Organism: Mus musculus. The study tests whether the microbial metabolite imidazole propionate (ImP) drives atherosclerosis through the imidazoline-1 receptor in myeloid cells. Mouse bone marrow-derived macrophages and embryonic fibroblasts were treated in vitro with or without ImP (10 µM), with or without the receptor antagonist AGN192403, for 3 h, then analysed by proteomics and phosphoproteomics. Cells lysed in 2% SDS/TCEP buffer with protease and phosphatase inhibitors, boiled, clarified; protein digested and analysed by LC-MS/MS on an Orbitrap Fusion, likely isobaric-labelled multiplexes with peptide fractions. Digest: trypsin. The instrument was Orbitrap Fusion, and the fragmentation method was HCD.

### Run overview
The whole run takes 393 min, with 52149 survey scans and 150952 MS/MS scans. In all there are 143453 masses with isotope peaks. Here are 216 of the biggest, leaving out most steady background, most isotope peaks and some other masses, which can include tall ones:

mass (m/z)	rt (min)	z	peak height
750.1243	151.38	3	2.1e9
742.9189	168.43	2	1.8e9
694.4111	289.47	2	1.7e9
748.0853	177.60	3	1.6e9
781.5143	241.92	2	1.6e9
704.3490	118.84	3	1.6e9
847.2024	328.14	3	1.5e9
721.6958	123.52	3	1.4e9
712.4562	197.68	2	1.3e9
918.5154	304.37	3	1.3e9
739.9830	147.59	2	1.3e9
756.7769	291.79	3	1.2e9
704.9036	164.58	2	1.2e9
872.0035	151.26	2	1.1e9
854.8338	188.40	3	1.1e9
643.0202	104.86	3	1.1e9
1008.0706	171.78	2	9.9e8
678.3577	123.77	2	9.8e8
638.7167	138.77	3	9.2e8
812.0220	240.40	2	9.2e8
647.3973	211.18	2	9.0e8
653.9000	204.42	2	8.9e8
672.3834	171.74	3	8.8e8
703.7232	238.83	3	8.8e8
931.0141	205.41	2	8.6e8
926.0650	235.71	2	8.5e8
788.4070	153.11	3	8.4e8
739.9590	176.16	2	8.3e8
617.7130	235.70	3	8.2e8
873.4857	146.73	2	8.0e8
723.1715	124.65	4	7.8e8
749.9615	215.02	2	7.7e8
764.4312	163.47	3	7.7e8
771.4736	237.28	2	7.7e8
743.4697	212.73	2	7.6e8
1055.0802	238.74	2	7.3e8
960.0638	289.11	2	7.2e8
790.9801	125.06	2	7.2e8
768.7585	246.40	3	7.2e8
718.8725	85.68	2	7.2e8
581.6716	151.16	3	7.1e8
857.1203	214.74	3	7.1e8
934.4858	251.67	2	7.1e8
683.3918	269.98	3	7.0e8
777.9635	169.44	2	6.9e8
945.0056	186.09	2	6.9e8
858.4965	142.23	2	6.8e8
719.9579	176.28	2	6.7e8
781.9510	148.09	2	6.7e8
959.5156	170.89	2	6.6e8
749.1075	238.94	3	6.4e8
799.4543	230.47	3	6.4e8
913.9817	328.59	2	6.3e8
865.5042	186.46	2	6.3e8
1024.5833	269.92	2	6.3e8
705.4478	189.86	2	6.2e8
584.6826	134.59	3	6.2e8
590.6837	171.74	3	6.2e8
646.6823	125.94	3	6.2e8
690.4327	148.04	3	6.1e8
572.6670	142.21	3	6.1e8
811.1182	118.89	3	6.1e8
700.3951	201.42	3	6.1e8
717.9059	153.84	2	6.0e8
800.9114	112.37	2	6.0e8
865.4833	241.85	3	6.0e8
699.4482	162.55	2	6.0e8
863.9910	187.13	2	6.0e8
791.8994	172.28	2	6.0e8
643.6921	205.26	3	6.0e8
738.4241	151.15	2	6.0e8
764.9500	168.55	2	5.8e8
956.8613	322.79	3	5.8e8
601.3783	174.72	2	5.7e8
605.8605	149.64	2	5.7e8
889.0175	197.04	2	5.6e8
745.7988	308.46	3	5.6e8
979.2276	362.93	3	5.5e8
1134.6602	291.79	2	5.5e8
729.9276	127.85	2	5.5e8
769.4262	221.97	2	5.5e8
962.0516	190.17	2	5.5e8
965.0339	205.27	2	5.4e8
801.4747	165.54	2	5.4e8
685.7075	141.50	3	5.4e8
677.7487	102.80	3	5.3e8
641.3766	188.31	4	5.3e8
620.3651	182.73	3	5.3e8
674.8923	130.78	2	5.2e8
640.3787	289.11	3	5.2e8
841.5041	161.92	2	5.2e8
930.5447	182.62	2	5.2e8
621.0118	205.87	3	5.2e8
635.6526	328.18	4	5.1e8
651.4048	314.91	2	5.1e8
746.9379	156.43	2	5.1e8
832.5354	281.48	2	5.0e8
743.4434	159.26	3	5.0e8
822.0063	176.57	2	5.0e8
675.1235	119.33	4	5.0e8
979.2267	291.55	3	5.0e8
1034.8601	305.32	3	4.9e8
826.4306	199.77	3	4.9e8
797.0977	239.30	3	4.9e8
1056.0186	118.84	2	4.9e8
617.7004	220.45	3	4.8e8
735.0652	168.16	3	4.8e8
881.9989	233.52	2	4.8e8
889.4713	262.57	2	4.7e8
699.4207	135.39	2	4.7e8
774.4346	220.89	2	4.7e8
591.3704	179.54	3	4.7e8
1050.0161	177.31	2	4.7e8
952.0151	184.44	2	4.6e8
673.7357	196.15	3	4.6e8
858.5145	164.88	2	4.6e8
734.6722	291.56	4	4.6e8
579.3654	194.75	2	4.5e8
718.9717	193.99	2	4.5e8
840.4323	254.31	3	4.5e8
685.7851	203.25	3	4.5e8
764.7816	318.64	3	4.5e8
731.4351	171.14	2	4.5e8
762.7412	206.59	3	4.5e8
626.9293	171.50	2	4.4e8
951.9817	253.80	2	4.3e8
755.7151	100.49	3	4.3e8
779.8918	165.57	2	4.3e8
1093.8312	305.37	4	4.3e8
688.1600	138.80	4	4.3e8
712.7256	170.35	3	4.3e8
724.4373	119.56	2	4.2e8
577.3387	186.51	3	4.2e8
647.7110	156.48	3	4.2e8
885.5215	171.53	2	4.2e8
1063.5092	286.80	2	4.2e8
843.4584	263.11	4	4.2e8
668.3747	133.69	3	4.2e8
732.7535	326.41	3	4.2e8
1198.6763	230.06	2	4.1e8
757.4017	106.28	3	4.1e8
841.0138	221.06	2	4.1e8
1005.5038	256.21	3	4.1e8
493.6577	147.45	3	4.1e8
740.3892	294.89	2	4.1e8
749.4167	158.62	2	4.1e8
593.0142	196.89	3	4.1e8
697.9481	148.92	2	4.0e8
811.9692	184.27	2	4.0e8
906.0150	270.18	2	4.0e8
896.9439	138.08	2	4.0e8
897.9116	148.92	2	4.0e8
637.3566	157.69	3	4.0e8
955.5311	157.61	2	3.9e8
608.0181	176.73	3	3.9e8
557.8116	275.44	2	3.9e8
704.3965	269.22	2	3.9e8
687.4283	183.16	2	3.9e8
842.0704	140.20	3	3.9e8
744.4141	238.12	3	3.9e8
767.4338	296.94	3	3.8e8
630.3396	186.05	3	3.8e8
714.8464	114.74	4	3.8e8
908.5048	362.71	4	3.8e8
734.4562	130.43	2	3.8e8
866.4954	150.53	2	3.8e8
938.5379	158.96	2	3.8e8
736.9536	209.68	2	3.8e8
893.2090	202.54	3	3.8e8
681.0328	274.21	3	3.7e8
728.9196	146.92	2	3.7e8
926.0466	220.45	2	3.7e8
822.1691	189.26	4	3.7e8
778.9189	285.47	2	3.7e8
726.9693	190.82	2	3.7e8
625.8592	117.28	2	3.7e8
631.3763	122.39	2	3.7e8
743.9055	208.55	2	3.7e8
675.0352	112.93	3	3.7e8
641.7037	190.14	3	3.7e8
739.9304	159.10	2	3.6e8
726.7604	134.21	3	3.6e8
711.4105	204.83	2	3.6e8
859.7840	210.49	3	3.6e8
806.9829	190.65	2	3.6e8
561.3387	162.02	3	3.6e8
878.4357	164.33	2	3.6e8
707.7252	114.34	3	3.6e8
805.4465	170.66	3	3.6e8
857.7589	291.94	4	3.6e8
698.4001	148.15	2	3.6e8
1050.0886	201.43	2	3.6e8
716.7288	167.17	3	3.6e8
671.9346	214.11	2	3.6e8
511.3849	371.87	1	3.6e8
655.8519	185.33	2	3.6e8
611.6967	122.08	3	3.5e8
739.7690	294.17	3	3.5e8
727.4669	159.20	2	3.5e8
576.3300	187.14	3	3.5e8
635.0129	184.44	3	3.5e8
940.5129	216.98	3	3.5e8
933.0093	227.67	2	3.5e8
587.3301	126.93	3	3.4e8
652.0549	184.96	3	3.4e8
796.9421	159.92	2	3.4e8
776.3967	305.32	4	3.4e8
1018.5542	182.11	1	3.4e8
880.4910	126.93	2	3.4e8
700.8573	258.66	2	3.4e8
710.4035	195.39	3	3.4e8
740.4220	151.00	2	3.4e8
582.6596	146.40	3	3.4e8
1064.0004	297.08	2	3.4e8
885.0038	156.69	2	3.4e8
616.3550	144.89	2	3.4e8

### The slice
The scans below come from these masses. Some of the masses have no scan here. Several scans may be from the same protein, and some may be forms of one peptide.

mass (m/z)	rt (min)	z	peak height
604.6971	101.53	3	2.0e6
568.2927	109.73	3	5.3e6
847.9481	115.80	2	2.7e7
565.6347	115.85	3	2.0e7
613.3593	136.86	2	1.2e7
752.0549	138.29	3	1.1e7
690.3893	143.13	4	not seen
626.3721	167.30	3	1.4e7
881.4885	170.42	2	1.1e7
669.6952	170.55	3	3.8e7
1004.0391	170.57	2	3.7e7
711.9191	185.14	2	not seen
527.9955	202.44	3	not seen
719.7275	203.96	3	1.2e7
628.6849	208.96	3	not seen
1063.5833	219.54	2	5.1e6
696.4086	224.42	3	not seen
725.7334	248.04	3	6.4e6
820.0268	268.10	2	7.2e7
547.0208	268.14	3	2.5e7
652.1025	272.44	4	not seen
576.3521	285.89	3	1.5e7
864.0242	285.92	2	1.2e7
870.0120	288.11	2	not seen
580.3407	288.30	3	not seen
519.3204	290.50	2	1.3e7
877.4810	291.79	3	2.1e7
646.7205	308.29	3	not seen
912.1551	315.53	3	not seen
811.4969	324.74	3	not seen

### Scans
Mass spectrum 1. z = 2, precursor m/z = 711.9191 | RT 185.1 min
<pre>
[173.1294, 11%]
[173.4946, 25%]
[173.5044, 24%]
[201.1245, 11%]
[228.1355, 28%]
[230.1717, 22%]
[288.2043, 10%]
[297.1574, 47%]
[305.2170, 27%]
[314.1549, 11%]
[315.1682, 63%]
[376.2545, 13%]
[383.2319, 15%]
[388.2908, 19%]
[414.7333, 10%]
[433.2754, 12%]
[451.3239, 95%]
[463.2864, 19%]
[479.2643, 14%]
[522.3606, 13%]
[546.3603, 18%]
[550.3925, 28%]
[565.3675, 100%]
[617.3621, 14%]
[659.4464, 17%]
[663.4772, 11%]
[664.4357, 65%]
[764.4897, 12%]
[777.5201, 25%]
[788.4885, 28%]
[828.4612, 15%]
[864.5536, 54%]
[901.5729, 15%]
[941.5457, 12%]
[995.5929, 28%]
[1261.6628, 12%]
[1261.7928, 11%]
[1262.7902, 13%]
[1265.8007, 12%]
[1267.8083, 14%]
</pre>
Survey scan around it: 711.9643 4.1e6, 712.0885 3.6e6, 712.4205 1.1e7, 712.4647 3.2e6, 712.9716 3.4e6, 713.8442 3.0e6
What each peak is: 451.3239 = y1, 565.3675 = y2, 664.4357 = y3, 777.5201 = y4, 864.5536 = y5, 995.5929 = y6, 228.1355 = b2, 315.1682 = b3, 297.1574 = b3-H2O, 173.1294 = int. SL-CO, 201.1245 = int. SL, 305.2170 = cleaved tag
ID: LNSLMSLVNK[+304.2071]
Confidence: 99%

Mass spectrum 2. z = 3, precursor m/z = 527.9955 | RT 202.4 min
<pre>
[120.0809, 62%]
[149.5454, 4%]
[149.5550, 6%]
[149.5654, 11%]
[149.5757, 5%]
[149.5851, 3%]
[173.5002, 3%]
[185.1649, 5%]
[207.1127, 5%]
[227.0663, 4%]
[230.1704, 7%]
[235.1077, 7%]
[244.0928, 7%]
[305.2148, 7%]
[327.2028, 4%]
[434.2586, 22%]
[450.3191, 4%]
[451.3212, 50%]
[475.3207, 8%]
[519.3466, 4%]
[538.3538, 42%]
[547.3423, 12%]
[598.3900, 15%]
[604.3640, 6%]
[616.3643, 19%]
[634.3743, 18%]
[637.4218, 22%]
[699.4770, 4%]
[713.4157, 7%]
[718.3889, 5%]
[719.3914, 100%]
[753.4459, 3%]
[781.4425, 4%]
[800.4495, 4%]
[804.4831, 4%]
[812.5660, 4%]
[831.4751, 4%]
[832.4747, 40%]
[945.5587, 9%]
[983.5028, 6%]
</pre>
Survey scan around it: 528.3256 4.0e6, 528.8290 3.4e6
What each peak is: 451.3212 = y1, 538.3538 = y2, 637.4218 = y3, 475.3207 = b2, 604.3640 = b3, 719.3914 = b4, 832.4747 = b5, 945.5587 = b6, 804.4831 = a5, 305.2148 = cleaved tag
ID: [+304.2071]-GIEDIIVSK[+304.2071]
Confidence: 99%

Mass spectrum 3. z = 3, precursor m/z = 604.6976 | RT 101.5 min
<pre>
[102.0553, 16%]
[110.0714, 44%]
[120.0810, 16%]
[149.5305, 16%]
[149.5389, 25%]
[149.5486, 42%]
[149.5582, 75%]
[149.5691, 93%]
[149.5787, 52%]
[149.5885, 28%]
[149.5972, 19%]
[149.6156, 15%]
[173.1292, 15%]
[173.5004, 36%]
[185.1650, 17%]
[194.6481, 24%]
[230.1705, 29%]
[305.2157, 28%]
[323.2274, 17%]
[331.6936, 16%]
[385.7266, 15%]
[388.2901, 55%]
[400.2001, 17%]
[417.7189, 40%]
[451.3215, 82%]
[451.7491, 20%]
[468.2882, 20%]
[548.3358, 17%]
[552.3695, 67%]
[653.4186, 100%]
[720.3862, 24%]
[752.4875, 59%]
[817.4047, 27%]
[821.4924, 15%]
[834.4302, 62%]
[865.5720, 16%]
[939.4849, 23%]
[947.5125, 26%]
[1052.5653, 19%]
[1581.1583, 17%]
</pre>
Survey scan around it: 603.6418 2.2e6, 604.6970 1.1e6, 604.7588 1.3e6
What each peak is: 451.3215 = y1, 552.3695 = y2, 653.4186 = y3, 752.4875 = y4, 865.5720 = y5, 331.6936 = b3++, 834.4302 = b5, 417.7189 = b5++, 947.5125 = b6, 817.4047 = b5-NH3, 720.3862 = int. DK[+304.2071]GD, 305.2157 = cleaved tag
ID: NDK[+304.2071]GDIIVTTK[+304.2071]
Confidence: 99%

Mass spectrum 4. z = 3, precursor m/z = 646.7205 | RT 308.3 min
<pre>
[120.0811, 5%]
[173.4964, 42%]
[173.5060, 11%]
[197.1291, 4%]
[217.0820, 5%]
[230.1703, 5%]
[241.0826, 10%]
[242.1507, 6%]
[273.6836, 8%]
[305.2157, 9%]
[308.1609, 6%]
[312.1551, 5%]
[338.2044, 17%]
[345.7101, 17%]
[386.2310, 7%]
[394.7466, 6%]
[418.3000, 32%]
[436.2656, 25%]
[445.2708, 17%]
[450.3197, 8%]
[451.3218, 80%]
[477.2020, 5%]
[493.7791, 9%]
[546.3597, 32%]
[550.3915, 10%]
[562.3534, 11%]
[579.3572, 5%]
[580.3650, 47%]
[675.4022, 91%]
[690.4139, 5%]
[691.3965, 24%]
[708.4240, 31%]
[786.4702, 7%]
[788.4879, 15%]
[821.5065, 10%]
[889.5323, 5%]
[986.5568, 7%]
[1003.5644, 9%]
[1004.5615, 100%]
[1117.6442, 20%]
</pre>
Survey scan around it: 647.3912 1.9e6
What each peak is: 451.3218 = y1, 580.3650 = y2, 708.4240 = y3, 821.5065 = y4, 418.3000 = b1, 546.3597 = b2, 675.4022 = b3, 788.4879 = b4, 889.5323 = b5, 1004.5615 = b6, 1117.6442 = b7, 562.3534 = y2-H2O, 690.4139 = y3-H2O, 691.3965 = y3-NH3, 345.7101 = y3-H2O++, 986.5568 = b6-H2O, 217.0820 = int. TD, 242.1507 = int. LQ, 305.2157 = cleaved tag
ID: [+304.2071]-LQELTDLLQEK[+304.2071]
Confidence: 99%

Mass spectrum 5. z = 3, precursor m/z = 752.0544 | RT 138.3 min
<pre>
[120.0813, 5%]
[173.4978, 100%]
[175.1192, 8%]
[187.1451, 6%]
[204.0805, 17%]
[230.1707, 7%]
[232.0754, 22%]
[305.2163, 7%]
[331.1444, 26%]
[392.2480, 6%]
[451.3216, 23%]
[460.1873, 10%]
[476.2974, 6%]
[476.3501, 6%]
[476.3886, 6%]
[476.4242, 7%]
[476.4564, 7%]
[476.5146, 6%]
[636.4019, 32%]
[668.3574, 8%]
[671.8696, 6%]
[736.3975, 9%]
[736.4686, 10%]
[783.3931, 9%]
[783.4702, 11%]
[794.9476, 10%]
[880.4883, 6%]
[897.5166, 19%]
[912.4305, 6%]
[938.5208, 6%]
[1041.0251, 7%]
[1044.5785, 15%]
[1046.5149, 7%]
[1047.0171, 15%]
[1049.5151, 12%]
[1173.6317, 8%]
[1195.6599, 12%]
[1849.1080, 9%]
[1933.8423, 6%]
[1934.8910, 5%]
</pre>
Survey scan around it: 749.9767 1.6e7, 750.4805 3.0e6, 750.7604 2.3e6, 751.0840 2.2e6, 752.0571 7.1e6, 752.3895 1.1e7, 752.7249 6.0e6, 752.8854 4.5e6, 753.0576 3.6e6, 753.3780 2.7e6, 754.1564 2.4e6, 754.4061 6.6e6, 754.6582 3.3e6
What each peak is: 175.1192 = y1, 736.4686 = y3, 938.5208 = y5, 1195.6599 = y8, 671.8696 = y9++, 736.3975 = y10++, 392.2480 = b1, 668.3574 = b3, 783.3931 = b4, 912.4305 = b5, 120.0813 = imm. F, 305.2163 = cleaved tag
ID: [+304.2071]-SFEDEFGTVSDK[+304.2071]ER
Confidence: 99%

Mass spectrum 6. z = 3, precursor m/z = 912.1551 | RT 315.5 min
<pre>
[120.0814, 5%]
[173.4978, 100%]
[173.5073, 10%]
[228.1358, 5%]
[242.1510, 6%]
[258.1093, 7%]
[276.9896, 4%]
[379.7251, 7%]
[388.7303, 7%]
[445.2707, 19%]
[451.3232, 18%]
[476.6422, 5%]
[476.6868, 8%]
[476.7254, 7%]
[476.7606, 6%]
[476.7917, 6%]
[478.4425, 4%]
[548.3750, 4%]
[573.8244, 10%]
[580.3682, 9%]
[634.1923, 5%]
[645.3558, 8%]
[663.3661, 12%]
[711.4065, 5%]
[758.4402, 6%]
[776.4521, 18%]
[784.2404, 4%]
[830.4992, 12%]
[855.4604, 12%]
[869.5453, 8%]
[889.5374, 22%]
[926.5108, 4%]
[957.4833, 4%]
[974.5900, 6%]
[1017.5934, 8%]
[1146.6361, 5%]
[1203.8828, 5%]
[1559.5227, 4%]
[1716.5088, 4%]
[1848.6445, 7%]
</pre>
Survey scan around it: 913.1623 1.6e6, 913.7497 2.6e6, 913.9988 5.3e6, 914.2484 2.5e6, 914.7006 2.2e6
What each peak is: 451.3232 = y1, 580.3682 = y2, 711.4065 = y3, 855.4604 = y5, 663.3661 = b4, 776.4521 = b5, 889.5374 = b6, 1017.5934 = b7, 1146.6361 = b8, 645.3558 = b4-H2O, 758.4402 = b5-H2O
ID: [+304.2071]-EAASILQELQVETYGSMEK[+304.2071]
Confidence: 99%

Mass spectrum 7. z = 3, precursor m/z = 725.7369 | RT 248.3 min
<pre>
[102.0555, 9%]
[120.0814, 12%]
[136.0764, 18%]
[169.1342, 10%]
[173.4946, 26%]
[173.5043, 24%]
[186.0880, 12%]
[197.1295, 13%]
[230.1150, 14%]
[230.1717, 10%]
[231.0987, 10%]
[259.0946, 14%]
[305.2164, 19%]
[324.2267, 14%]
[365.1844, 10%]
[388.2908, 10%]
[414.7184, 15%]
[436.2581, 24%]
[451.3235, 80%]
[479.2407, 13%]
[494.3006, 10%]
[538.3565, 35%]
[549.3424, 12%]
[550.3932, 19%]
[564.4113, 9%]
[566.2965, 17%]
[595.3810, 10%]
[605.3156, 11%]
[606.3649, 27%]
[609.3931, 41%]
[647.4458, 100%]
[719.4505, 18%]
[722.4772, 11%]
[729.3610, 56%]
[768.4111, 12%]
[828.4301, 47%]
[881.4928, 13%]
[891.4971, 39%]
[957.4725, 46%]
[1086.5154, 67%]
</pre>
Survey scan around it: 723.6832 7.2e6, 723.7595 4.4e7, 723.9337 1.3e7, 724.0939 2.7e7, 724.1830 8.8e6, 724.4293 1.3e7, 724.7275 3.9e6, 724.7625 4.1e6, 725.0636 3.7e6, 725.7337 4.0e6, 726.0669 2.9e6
What each peak is: 451.3235 = y1, 550.3932 = y2, 647.4458 = y3, 324.2267 = y3++, 566.2965 = b2, 729.3610 = b3, 828.4301 = b4, 957.4725 = b5, 1086.5154 = b6, 169.1342 = int. PV-CO, 197.1295 = int. PV, 231.0987 = int. EE-CO, 259.0946 = int. EE, 102.0555 = imm. E, 136.0764 = imm. Y, 305.2164 = cleaved tag
ID: [+304.2071]-C[+57.0215]TYVEEITDLPVK[+304.2071]
Confidence: 99%

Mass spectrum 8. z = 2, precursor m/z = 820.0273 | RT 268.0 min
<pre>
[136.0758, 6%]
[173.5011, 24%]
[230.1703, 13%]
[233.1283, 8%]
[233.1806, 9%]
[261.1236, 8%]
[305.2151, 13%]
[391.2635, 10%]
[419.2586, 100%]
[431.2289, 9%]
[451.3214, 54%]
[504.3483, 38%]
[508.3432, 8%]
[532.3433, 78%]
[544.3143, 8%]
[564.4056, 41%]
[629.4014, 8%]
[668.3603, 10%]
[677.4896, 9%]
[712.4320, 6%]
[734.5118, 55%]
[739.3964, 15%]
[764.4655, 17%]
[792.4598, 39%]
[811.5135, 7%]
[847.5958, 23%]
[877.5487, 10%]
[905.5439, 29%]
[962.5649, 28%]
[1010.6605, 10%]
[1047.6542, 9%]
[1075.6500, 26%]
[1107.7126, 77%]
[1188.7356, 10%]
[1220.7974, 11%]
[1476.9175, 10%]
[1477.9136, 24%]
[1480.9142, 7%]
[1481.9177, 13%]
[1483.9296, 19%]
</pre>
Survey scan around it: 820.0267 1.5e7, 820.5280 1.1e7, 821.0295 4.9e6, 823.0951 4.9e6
What each peak is: 451.3214 = y1, 564.4056 = y2, 677.4896 = y3, 734.5118 = y4, 847.5958 = y5, 792.4598 = b4, 905.5439 = b5, 962.5649 = b6, 1075.6500 = b7, 1188.7356 = b8, 764.4655 = a4, 877.5487 = a5, 1047.6542 = a7, 811.5135 = p-NH3++, 305.2151 = cleaved tag
ID: [+304.2071]-M[+15.9949]LNLLGILK[+304.2071]
Confidence: 99%

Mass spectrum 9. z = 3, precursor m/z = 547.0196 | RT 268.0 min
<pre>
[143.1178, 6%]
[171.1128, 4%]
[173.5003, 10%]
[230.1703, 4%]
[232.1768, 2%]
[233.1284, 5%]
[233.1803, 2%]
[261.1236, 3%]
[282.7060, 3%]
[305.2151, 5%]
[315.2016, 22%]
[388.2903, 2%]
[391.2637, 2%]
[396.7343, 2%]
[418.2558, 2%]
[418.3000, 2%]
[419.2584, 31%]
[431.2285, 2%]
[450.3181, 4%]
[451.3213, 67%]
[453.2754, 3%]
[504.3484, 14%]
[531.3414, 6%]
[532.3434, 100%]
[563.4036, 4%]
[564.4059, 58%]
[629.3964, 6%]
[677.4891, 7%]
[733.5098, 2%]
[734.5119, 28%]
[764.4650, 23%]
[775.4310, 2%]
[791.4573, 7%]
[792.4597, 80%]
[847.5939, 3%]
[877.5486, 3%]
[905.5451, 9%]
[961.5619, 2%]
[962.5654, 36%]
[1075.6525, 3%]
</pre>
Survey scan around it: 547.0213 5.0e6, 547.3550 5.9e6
The same neutral mass as scan 8, in a different charge state and at about the same time. Shared peaks include scan 8's b5, b6, b7, y1, y2, y3, y4 and y5.
What each peak is: 451.3213 = y1, 564.4059 = y2, 282.7060 = y2++, 677.4891 = y3, 734.5119 = y4, 847.5939 = y5, 792.4597 = b4, 905.5451 = b5, 962.5654 = b6, 1075.6525 = b7, 775.4310 = b4-NH3, 764.4650 = a4, 877.5486 = a5, 143.1178 = int. LG-CO, 171.1128 = int. LG, 305.2151 = cleaved tag
ID: [+304.2071]-M[+15.9949]LNLLGILK[+304.2071]
Confidence: 98%

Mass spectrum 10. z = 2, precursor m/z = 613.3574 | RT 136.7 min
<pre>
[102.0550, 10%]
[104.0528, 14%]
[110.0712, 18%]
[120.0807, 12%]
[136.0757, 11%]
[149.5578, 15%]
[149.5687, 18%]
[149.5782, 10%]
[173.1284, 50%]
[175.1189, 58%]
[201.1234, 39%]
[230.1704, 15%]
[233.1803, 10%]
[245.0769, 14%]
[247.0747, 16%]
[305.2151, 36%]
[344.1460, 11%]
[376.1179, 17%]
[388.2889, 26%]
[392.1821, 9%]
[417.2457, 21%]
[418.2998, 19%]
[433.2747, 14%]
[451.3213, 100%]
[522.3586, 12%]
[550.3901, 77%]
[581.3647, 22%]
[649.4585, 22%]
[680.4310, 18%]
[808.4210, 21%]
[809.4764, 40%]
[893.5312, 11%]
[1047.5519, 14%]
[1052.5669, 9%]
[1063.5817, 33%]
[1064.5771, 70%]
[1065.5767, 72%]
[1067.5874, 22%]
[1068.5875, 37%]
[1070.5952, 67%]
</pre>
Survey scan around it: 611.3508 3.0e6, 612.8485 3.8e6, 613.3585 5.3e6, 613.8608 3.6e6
What each peak is: 175.1189 = y1, 417.2457 = y3, 808.4210 = y6, 418.2998 = b1, 581.3647 = b2, 680.4310 = b3, 809.4764 = b4, 102.0550 = imm. E, 136.0757 = imm. Y, 305.2151 = cleaved tag
ID: [+304.2071]-IYVEIER
Confidence: 70%
Alternative assignments: anything else, probability 30%

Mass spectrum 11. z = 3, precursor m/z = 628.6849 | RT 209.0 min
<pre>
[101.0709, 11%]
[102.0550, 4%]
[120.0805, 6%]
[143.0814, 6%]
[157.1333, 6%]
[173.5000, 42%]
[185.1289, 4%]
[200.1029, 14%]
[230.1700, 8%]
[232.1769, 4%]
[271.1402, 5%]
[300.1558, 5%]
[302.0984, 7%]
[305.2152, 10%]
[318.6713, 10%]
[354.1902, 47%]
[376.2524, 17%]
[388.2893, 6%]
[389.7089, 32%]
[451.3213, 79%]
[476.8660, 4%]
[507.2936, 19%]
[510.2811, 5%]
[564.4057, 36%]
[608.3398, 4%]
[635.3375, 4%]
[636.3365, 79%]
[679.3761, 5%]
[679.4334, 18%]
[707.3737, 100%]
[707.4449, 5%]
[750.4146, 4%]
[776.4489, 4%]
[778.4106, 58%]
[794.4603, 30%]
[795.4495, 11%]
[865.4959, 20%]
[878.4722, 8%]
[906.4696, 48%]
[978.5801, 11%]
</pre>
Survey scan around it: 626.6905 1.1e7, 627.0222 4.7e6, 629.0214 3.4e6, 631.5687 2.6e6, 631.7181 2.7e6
What each peak is: 451.3213 = y1, 564.4057 = y2, 679.4334 = y3, 794.4603 = y4, 865.4959 = y5, 978.5801 = y6, 376.2524 = b1, 507.2936 = b2, 636.3365 = b3, 707.3737 = b4, 778.4106 = b5, 906.4696 = b6, 776.4489 = y4-H2O, 608.3398 = a3, 679.3761 = a4, 750.4146 = a5, 878.4722 = a6, 143.0814 = int. AA, 157.1333 = int. LA-CO, 185.1289 = int. LA, 200.1029 = int. AQ, 271.1402 = int. AAQ, 300.1558 = int. LAD, 302.0984 = int. ADD, 101.0709 = imm. Q, 102.0550 = imm. E, 305.2152 = cleaved tag
ID: [+304.2071]-AMEAAQLADDLK[+304.2071]
Confidence: 99%

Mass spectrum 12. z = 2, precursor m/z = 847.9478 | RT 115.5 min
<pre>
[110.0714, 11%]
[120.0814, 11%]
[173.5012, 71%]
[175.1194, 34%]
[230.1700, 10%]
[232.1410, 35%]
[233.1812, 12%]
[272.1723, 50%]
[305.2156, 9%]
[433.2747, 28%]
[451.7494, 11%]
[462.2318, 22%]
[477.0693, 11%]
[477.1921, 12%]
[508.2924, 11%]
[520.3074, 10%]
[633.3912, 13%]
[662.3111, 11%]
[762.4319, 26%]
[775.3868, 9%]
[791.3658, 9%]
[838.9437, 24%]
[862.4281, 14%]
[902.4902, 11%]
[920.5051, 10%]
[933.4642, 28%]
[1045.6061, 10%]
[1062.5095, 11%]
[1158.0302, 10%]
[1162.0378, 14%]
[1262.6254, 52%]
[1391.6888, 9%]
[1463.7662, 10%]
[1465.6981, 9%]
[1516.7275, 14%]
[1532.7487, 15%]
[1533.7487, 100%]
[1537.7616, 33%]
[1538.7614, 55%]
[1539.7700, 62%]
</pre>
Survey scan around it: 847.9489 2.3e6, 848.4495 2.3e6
What each peak is: 175.1194 = y1, 232.1410 = y2, 462.2318 = y4, 662.3111 = y6, 862.4281 = y8, 933.4642 = y9, 1062.5095 = y10, 1262.6254 = y12, 433.2747 = b1, 520.3074 = b2, 633.3912 = b3, 762.4319 = b4, 920.5051 = b6, 1463.7662 = b11, 902.4902 = b6-H2O, 838.9437 = p-H2O++, 305.2156 = cleaved tag
ID: [+304.2071]-QSLEASLAETEGR
Confidence: 99%

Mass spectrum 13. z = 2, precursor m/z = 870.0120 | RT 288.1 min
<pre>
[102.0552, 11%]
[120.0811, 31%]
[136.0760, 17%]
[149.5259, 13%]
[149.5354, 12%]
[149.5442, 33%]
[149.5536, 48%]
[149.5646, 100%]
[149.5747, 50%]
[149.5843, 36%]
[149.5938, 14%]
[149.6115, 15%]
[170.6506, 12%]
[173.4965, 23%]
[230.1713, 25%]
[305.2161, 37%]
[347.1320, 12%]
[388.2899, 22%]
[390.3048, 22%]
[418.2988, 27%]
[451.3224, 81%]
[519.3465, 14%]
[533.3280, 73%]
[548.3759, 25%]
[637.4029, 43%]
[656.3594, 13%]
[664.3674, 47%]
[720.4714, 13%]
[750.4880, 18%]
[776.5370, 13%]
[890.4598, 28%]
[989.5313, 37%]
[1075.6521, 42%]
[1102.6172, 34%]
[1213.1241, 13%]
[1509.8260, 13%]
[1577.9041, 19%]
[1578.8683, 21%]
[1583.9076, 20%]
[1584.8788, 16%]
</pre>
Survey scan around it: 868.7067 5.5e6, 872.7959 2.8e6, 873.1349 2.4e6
What each peak is: 451.3224 = y1, 637.4029 = y2, 750.4880 = y3, 1075.6521 = y6, 418.2988 = b1, 533.3280 = b2, 664.3674 = b3, 890.4598 = b5, 989.5313 = b6, 1102.6172 = b7, 390.3048 = a1, 102.0552 = imm. E, 305.2161 = cleaved tag
ID: [+304.2071]-LDMPEVLWK[+304.2071]
Confidence: 99%

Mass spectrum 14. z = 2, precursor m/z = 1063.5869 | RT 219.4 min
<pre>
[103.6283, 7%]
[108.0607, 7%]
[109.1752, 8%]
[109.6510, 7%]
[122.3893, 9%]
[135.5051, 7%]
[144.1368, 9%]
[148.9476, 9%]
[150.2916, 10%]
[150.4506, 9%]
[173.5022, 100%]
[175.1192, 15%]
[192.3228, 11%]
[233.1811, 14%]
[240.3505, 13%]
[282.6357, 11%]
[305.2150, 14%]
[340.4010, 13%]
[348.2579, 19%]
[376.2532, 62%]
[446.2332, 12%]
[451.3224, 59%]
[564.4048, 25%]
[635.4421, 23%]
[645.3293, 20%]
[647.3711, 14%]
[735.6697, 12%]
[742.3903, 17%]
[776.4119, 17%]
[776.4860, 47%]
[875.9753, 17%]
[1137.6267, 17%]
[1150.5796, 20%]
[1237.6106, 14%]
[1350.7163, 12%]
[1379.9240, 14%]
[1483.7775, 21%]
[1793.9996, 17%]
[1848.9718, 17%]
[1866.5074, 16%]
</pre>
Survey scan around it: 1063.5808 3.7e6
What each peak is: 451.3224 = y1, 564.4048 = y2, 776.4860 = y4, 647.3711 = b3, 776.4119 = b4, 1150.5796 = b7, 1237.6106 = b8, 305.2150 = cleaved tag
ID: [+304.2071]-QDVETC[+57.0215]LSIPDIK[+304.2071]
Confidence: 99%

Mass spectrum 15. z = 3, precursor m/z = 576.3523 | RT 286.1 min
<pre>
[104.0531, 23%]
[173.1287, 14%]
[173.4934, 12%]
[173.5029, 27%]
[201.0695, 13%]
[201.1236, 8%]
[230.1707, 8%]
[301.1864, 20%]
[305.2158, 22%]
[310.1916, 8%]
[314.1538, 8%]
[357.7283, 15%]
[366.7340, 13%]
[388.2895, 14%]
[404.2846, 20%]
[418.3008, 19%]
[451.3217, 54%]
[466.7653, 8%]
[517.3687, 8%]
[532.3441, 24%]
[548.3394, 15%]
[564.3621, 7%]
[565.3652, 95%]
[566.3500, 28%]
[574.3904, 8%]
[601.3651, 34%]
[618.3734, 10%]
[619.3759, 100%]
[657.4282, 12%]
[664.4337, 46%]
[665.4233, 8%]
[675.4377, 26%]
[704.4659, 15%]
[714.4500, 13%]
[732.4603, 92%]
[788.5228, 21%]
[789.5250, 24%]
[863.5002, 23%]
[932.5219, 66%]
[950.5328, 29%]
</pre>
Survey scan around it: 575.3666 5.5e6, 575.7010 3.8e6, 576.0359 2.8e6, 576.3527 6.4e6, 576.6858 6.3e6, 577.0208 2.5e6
Compared with scan 1, this peptide measures about 304.21 Da heavier. Shared peaks include that scan's y1, y2 and y3. Shifted by that mass: scan 1's b2 to 532.3441, b3 to 619.3759.
What each peak is: 451.3217 = y1, 565.3652 = y2, 664.4337 = y3, 418.3008 = b1, 532.3441 = b2, 619.3759 = b3, 732.4603 = b4, 863.5002 = b5, 950.5328 = b6, 548.3394 = y2-NH3, 601.3651 = b3-H2O, 714.4500 = b4-H2O, 932.5219 = b6-H2O, 704.4659 = a4, 173.1287 = int. SL-CO, 201.1236 = int. SL, 104.0531 = imm. M, 305.2158 = cleaved tag
ID: [+304.2071]-LNSLMSLVNK[+304.2071]
Confidence: 99%

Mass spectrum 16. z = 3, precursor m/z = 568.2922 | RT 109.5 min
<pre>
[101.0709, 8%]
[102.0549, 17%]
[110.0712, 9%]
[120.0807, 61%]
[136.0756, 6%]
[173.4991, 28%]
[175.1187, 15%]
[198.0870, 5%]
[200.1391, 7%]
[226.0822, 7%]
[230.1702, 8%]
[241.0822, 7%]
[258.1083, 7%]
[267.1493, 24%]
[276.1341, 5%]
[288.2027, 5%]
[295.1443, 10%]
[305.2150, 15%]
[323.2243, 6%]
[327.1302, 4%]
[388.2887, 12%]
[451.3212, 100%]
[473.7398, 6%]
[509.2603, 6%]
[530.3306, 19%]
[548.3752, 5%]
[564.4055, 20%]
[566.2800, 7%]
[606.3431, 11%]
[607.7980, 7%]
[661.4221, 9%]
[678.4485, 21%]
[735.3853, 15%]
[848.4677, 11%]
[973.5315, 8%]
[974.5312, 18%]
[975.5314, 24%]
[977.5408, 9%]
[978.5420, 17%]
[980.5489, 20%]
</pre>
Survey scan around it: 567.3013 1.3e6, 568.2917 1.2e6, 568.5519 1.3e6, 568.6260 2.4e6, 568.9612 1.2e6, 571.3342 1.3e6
What each peak is: 451.3212 = y1, 564.4055 = y2, 678.4485 = y3, 295.1443 = b2, 661.4221 = y3-NH3, 267.1493 = a2, 258.1083 = int. QE, 276.1341 = int. FQ, 101.0709 = imm. Q, 102.0549 = imm. E, 120.0807 = imm. F, 305.2150 = cleaved tag
ID: FFQEENTENLK[+304.2071]
Confidence: 75%
Alternative assignments: anything else, probability 25%

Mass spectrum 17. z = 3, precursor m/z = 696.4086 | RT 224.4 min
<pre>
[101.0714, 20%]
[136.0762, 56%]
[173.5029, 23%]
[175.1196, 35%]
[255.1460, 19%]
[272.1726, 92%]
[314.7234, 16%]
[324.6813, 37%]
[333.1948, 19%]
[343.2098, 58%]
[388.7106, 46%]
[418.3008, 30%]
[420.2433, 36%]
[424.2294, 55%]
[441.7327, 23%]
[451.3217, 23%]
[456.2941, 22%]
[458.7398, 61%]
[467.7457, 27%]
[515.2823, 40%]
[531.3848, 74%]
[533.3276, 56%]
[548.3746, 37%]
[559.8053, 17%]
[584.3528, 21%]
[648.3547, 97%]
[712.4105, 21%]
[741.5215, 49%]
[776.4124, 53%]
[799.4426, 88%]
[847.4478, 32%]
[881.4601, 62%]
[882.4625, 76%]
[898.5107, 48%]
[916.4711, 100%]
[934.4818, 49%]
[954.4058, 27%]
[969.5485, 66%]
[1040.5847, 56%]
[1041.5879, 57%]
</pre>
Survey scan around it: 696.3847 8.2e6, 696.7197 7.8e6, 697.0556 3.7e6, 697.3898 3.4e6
What each peak is: -
ID: unknown

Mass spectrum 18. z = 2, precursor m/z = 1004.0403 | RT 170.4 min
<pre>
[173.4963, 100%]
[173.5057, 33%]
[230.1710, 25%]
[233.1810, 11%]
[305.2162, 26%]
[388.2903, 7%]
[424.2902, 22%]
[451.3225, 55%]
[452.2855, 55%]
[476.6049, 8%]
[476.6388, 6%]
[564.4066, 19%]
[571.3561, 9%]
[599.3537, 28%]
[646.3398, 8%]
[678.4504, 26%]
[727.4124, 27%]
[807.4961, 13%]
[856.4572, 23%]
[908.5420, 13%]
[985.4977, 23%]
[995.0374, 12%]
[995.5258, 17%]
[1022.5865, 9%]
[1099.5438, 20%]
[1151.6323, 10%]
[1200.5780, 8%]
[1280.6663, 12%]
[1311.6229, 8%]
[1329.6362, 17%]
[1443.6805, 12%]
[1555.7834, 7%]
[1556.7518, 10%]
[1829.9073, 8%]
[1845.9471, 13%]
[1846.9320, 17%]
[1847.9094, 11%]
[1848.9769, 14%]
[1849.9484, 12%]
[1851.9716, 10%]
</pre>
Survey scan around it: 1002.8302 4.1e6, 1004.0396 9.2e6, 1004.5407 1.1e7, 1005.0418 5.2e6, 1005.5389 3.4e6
What each peak is: 451.3225 = y1, 564.4066 = y2, 678.4504 = y3, 807.4961 = y4, 908.5420 = y5, 1022.5865 = y6, 1151.6323 = y7, 1280.6663 = y8, 452.2855 = b1, 599.3537 = b2, 727.4124 = b3, 856.4572 = b4, 985.4977 = b5, 1099.5438 = b6, 1329.6362 = b8, 1443.6805 = b9, 1556.7518 = b10, 1311.6229 = b8-H2O, 424.2902 = a1, 571.3561 = a2, 995.0374 = p-H2O++, 995.5258 = p-NH3++, 305.2162 = cleaved tag
ID: [+304.2071]-FFQEENTENLK[+304.2071]
Confidence: 99%

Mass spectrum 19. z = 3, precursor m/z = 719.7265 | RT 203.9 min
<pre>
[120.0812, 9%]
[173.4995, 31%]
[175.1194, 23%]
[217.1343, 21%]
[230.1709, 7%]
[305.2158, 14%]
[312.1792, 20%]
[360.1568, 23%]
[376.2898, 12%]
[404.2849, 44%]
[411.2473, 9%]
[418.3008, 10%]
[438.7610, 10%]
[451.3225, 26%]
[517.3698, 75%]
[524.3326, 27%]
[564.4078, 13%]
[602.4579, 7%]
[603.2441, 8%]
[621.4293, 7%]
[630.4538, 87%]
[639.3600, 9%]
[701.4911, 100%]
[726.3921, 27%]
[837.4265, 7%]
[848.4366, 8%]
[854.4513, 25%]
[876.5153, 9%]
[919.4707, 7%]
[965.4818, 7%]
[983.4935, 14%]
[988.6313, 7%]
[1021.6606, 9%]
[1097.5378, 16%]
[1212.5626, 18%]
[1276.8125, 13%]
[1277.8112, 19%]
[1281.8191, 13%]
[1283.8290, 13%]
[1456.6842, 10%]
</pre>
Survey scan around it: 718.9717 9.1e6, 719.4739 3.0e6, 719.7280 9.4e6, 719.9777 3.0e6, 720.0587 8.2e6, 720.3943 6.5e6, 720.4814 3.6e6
What each peak is: 175.1194 = y1, 312.1792 = y2, 411.2473 = y3, 524.3326 = y4, 639.3600 = y5, 726.3921 = y6, 854.4513 = y7, 983.4935 = y8, 1097.5378 = y9, 1212.5626 = y10, 1456.6842 = y12, 404.2849 = b1, 517.3698 = b2, 630.4538 = b3, 701.4911 = b4, 837.4265 = y7-NH3, 965.4818 = y8-H2O, 376.2898 = a1, 602.4579 = a3, 360.1568 = int. PFD, 603.2441 = int. PFDNE, 120.0812 = imm. F, 305.2158 = cleaved tag
ID: [+304.2071]-VILAPFDNEQSDLVHR
Confidence: 99%

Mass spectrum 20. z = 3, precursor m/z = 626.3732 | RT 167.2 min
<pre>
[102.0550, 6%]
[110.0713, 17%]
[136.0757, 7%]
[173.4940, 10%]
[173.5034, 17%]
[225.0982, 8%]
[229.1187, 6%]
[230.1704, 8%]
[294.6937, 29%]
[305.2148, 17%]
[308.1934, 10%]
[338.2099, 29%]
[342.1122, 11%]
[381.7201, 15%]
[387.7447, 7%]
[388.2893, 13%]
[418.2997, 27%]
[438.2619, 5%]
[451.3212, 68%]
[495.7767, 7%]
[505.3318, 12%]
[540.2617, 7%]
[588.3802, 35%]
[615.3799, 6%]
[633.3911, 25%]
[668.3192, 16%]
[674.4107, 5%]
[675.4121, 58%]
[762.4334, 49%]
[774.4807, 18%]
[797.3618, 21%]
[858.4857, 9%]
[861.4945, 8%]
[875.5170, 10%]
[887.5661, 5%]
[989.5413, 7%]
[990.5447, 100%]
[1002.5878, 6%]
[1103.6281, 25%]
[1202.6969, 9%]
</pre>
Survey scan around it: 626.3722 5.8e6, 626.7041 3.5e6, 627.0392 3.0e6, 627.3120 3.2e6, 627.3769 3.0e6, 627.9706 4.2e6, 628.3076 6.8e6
What each peak is: 451.3212 = y1, 588.3802 = y2, 294.6937 = y2++, 675.4121 = y3, 338.2099 = y3++, 774.4807 = y4, 387.7447 = y4++, 887.5661 = y5, 1002.5878 = y6, 418.2997 = b1, 505.3318 = b2, 633.3911 = b3, 762.4334 = b4, 875.5170 = b5, 990.5447 = b6, 1103.6281 = b7, 1202.6969 = b8, 615.3799 = b3-H2O, 858.4857 = b5-NH3, 225.0982 = int. SH, 229.1187 = int. LD, 102.0550 = imm. E, 110.0713 = imm. H, 305.2148 = cleaved tag
ID: [+304.2071]-LSQELDLVSHK[+304.2071]
Confidence: 99%

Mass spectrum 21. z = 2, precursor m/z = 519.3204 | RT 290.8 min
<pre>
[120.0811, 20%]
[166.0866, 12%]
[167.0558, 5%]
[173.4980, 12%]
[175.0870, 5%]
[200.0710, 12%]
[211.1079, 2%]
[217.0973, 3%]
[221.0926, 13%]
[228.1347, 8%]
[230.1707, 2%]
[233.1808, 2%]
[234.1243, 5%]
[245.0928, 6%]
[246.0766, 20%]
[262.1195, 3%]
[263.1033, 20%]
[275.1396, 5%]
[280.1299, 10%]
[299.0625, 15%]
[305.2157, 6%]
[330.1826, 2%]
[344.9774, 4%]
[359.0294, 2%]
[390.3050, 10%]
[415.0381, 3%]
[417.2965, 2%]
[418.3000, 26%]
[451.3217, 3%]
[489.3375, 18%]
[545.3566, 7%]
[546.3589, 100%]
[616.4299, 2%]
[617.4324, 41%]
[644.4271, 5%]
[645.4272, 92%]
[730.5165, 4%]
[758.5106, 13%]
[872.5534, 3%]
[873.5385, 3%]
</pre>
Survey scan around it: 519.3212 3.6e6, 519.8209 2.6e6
What each peak is: 166.0866 = y1, 280.1299 = y2, 418.3000 = b1, 489.3375 = b2, 546.3589 = b3, 645.4272 = b4, 758.5106 = b5, 872.5534 = b6, 262.1195 = y2-H2O, 263.1033 = y2-NH3, 390.3050 = a1, 617.4324 = a4, 730.5165 = a5, 228.1347 = int. IN, 120.0811 = imm. F, 305.2157 = cleaved tag
ID: [+304.2071]-LAGVINF
Confidence: 99%

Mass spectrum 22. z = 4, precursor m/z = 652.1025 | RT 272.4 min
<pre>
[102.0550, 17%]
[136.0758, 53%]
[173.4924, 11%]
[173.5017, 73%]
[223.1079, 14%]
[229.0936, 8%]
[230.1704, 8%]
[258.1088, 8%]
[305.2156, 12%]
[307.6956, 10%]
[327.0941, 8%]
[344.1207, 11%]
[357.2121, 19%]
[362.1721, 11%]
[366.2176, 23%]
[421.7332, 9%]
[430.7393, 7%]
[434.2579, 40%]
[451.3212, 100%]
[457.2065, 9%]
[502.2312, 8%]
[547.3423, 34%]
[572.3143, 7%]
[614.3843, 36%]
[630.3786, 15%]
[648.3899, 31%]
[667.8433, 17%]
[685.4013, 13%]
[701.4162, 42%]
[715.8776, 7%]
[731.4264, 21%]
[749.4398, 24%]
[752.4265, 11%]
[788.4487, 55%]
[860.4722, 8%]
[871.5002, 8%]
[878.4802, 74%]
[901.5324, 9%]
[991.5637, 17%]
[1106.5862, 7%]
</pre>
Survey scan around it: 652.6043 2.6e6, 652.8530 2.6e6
What each peak is: 451.3212 = y1, 614.3843 = y2, 307.6956 = y2++, 701.4162 = y3, 788.4487 = y4, 901.5324 = y5, 434.2579 = b1, 547.3423 = b2, 648.3899 = b3, 749.4398 = b4, 878.4802 = b5, 991.5637 = b6, 1106.5862 = b7, 630.3786 = b3-H2O, 731.4264 = b4-H2O, 860.4722 = b5-H2O, 229.0936 = int. NN, 258.1088 = int. EQ, 344.1207 = int. DNN, 457.2065 = int. IDNN, 102.0550 = imm. E, 136.0758 = imm. Y, 305.2156 = cleaved tag
ID: [+304.2071]-ELTTEIDNNIEQISSYK[+304.2071]
Confidence: 99%

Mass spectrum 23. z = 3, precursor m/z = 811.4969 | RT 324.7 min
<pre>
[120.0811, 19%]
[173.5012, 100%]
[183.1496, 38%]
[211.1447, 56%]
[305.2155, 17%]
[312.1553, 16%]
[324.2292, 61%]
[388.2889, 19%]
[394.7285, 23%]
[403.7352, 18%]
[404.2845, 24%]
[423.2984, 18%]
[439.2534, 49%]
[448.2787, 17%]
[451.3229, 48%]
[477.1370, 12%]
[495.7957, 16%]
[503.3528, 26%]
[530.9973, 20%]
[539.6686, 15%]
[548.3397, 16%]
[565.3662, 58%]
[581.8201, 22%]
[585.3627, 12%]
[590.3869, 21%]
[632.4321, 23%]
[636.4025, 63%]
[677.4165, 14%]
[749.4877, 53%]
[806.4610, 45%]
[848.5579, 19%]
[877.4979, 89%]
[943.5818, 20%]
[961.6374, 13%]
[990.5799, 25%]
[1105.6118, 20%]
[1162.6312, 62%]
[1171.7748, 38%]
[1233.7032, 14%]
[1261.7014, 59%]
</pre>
What each peak is: 451.3229 = y1, 565.3662 = y2, 636.4025 = y3, 749.4877 = y4, 848.5579 = y5, 961.6374 = y6, 1171.7748 = y8, 404.2845 = b1, 503.3528 = b2, 590.3869 = b3, 677.4165 = b4, 806.4610 = b5, 877.4979 = b6, 990.5799 = b7, 1105.6118 = b8, 1162.6312 = b9, 1261.7014 = b10, 548.3397 = y2-NH3, 1233.7032 = a10, 183.1496 = int. PI-CO, 211.1447 = int. PI, 324.2292 = int. PIL, 423.2984 = int. VPIL, 305.2155 = cleaved tag
ID: [+304.2071]-VVSSEALDGVPILVLANK[+304.2071]
Confidence: 99%

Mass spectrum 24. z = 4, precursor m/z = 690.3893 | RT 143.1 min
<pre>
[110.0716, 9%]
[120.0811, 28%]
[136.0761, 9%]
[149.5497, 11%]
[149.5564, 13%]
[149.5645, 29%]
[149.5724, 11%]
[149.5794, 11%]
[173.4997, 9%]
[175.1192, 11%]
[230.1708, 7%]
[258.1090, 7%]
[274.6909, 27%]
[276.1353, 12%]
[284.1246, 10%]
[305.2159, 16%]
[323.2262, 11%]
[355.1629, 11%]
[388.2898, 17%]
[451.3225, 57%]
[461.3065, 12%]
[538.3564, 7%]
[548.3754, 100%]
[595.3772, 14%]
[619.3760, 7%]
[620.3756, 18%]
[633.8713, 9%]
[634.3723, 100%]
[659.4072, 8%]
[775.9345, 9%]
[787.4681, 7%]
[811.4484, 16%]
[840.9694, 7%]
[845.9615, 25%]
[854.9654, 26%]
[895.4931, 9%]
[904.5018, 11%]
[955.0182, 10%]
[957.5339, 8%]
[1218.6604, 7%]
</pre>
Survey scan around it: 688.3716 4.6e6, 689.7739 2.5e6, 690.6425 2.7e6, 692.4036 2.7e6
What each peak is: 451.3225 = y1, 548.3754 = y2, 274.6909 = y2++, 461.3065 = b2, 634.3723 = b6++, 775.9345 = b9++, 811.4484 = b10++, 854.9654 = b11++, 904.5018 = b12++, 659.4072 = y3-NH3, 787.4681 = y4-NH3, 845.9615 = b11-H2O++, 895.4931 = b12-H2O++, 258.1090 = int. GEA, 276.1353 = int. FQ, 284.1246 = int. PGE, 355.1629 = int. PGEA, 120.0811 = imm. F, 305.2159 = cleaved tag
ID: [+304.2071]-GVVDC[+57.0215]K[+304.2071]PGEASVFQQPK[+304.2071]
Confidence: 99%

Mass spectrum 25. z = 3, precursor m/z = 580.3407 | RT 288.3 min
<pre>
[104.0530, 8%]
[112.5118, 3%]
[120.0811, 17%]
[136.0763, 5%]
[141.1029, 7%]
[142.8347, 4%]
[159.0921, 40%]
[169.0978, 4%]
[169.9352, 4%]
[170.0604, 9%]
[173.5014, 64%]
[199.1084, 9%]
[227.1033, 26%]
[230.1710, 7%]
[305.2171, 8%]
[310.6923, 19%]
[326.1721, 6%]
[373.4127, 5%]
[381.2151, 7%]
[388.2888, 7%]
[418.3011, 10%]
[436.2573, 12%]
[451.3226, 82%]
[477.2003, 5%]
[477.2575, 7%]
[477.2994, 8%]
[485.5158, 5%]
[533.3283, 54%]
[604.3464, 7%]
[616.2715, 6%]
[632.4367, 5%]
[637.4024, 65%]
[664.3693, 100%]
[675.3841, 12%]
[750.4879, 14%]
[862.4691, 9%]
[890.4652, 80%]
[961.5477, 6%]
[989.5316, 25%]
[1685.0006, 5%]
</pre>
The same neutral mass as scan 13, at another charge and at about the same time. The peaks in common include scan 13's b1, b2, b3, b5, b6, y1, y2 and y3.
What each peak is: 451.3226 = y1, 637.4024 = y2, 750.4879 = y3, 418.3011 = b1, 533.3283 = b2, 664.3693 = b3, 890.4652 = b5, 989.5316 = b6, 310.6923 = y2-NH3++, 862.4691 = a5, 199.1084 = int. PE-CO, 227.1033 = int. PE, 326.1721 = int. PEV, 104.0530 = imm. M, 159.0921 = imm. W, 305.2171 = cleaved tag
ID: [+304.2071]-LDMPEVLWK[+304.2071]
Confidence: 99%

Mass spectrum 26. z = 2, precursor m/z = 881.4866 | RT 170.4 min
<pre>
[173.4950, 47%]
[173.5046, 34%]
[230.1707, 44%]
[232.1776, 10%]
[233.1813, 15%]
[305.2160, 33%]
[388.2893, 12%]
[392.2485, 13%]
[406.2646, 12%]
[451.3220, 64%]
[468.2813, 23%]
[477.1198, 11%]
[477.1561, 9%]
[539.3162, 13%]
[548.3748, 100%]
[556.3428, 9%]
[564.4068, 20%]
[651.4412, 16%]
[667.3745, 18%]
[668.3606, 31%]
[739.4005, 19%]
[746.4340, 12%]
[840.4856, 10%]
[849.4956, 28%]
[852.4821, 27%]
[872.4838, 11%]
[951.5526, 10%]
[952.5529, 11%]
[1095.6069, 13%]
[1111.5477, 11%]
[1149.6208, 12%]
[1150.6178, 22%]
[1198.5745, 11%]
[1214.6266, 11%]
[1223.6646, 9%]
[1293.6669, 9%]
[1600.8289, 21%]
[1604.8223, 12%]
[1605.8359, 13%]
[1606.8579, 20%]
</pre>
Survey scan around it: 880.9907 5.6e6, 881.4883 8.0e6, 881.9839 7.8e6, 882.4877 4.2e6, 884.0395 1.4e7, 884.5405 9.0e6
What each peak is: 451.3220 = y1, 564.4068 = y2, 651.4412 = y3, 1095.6069 = y6, 1223.6646 = y7, 468.2813 = b1, 539.3162 = b2, 667.3745 = b3, 1111.5477 = b6, 1198.5745 = b7, 872.4838 = p-H2O++, 305.2160 = cleaved tag
ID: [+304.2071]-YAQWEESLK[+304.2071]
Confidence: 99%
Apparently also in the isolation window: [+304.2071]-TFDAIVM[+15.9949]DPK[+304.2071], charge 2, m/z 880.99; its peaks: 548.3748 = y2, 668.3606 = b3, 739.4005 = b4, 852.4821 = b5, 951.5526 = b6

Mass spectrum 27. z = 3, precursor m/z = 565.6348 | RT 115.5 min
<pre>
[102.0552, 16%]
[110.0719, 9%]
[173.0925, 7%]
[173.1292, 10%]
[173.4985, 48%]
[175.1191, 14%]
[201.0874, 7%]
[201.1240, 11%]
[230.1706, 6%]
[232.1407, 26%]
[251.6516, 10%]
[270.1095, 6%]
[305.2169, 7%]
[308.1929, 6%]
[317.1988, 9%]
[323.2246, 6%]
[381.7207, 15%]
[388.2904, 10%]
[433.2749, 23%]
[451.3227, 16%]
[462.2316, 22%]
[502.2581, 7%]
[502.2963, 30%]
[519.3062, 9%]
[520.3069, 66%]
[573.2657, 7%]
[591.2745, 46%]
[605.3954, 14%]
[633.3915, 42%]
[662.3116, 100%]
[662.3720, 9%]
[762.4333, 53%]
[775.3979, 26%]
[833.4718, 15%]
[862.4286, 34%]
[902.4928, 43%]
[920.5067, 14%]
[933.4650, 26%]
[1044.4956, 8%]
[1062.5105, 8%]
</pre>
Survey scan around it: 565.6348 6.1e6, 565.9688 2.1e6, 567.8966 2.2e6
Same neutral mass as scan 12, in a different charge state and at about the same time. Recurring here: scan 12's b6, y1, y2, y4, y6, y8, y9 and y10.
What each peak is: 175.1191 = y1, 232.1407 = y2, 462.2316 = y4, 591.2745 = y5, 662.3116 = y6, 775.3979 = y7, 862.4286 = y8, 933.4650 = y9, 1062.5105 = y10, 433.2749 = b1, 520.3069 = b2, 633.3915 = b3, 762.4333 = b4, 833.4718 = b5, 920.5067 = b6, 573.2657 = y5-H2O, 1044.4956 = y10-H2O, 502.2963 = b2-H2O, 902.4928 = b6-H2O, 605.3954 = a3, 173.0925 = int. EA-CO, 173.1292 = int. SL-CO, 201.0874 = int. EA, 201.1240 = int. SL, 102.0552 = imm. E, 305.2169 = cleaved tag
ID: [+304.2071]-QSLEASLAETEGR
Confidence: 99%

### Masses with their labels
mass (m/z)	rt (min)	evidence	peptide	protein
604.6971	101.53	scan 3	NDK[+304.2071]GDIIVTTK[+304.2071]	Exoc2
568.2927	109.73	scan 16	FFQEENTENLK[+304.2071] (uncertain)	Psmd12, if the peptide is right
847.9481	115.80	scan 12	[+304.2071]-QSLEASLAETEGR	KRT10 of Homo sapiens (or a close relative), a contaminant
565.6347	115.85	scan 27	[+304.2071]-QSLEASLAETEGR	KRT10 of Homo sapiens (or a close relative), a contaminant
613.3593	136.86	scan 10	[+304.2071]-IYVEIER (uncertain)	Psmd12, if the peptide is right
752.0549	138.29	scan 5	[+304.2071]-SFEDEFGTVSDK[+304.2071]ER	Crnkl1
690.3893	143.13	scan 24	[+304.2071]-GVVDC[+57.0215]K[+304.2071]PGEASVFQQPK[+304.2071]	Exoc2
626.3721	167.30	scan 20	[+304.2071]-LSQELDLVSHK[+304.2071]	Nucb2
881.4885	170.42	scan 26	[+304.2071]-YAQWEESLK[+304.2071]	Crnkl1
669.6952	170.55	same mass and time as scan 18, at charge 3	[+304.2071]-FFQEENTENLK[+304.2071]	Psmd12
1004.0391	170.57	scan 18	[+304.2071]-FFQEENTENLK[+304.2071]	Psmd12
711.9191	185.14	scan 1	LNSLMSLVNK[+304.2071]	Psmd12
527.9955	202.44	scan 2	[+304.2071]-GIEDIIVSK[+304.2071]	Crnkl1
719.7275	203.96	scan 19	[+304.2071]-VILAPFDNEQSDLVHR	Psmd12
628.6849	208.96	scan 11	[+304.2071]-AMEAAQLADDLK[+304.2071]	Rnf20
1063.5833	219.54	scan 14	[+304.2071]-QDVETC[+57.0215]LSIPDIK[+304.2071]	Arfrp1
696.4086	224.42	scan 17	no label	-
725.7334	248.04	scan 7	[+304.2071]-C[+57.0215]TYVEEITDLPVK[+304.2071]	Psmd12
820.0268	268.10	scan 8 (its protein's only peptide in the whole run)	[+304.2071]-M[+15.9949]LNLLGILK[+304.2071]	Ift81 (rests on one peptide)
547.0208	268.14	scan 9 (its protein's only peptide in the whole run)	[+304.2071]-M[+15.9949]LNLLGILK[+304.2071]	Ift81 (rests on one peptide)
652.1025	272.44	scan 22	[+304.2071]-ELTTEIDNNIEQISSYK[+304.2071]	KRT10 of Homo sapiens (or a close relative), a contaminant
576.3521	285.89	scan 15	[+304.2071]-LNSLMSLVNK[+304.2071]	Psmd12
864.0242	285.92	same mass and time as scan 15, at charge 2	[+304.2071]-LNSLMSLVNK[+304.2071]	Psmd12
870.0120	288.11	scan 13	[+304.2071]-LDMPEVLWK[+304.2071]	Crnkl1
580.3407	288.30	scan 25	[+304.2071]-LDMPEVLWK[+304.2071]	Crnkl1
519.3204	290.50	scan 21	[+304.2071]-LAGVINF	Psmd12
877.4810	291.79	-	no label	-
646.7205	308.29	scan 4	[+304.2071]-LQELTDLLQEK[+304.2071]	Rnf20
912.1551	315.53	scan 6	[+304.2071]-EAASILQELQVETYGSMEK[+304.2071]	Psmd12
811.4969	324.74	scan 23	[+304.2071]-VVSSEALDGVPILVLANK[+304.2071]	Arfrp1

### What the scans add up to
- Scans 1, 6, 7, 15, 18, 19 and 21: 6 peptides of 26S proteasome non-ATPase regulatory subunit 12 (Psmd12, Q9D8W5). These scans cover residues 109-121, 161-179, 213-223, 274-289, 409-415 and 432-441 of its 456 residues. Scans 10 and 16 may belong here too.
- Scans 2, 5, 13, 25 and 26: 4 peptides of Crooked neck-like protein 1 (Crnkl1, P63154). These scans cover residues 87-95, 306-314, 511-519 and 599-612 of its 690 residues.
- Scans 3 and 24: 2 peptides of Exocyst complex component 2 (Exoc2, Q9D4H1). These scans cover residues 69-79 and 634-650 of its 924 residues.
- Scans 4 and 11: 2 peptides of E3 ubiquitin-protein ligase BRE1A (Rnf20, Q5DTM8). These scans cover residues 232-242 and 835-846 of its 973 residues.
- Scans 12, 22 and 27: 2 peptides of Keratin, type I cytoskeletal 10 (KRT10, P13645, Homo sapiens), a common contaminant. These scans cover residues 346-362 and 387-399 of its 584 residues.
- Scans 14 and 23: 2 peptides of ADP-ribosylation factor-related protein 1 (Arfrp1, Q8BXL7). These scans cover residues 118-148 of its 201 residues.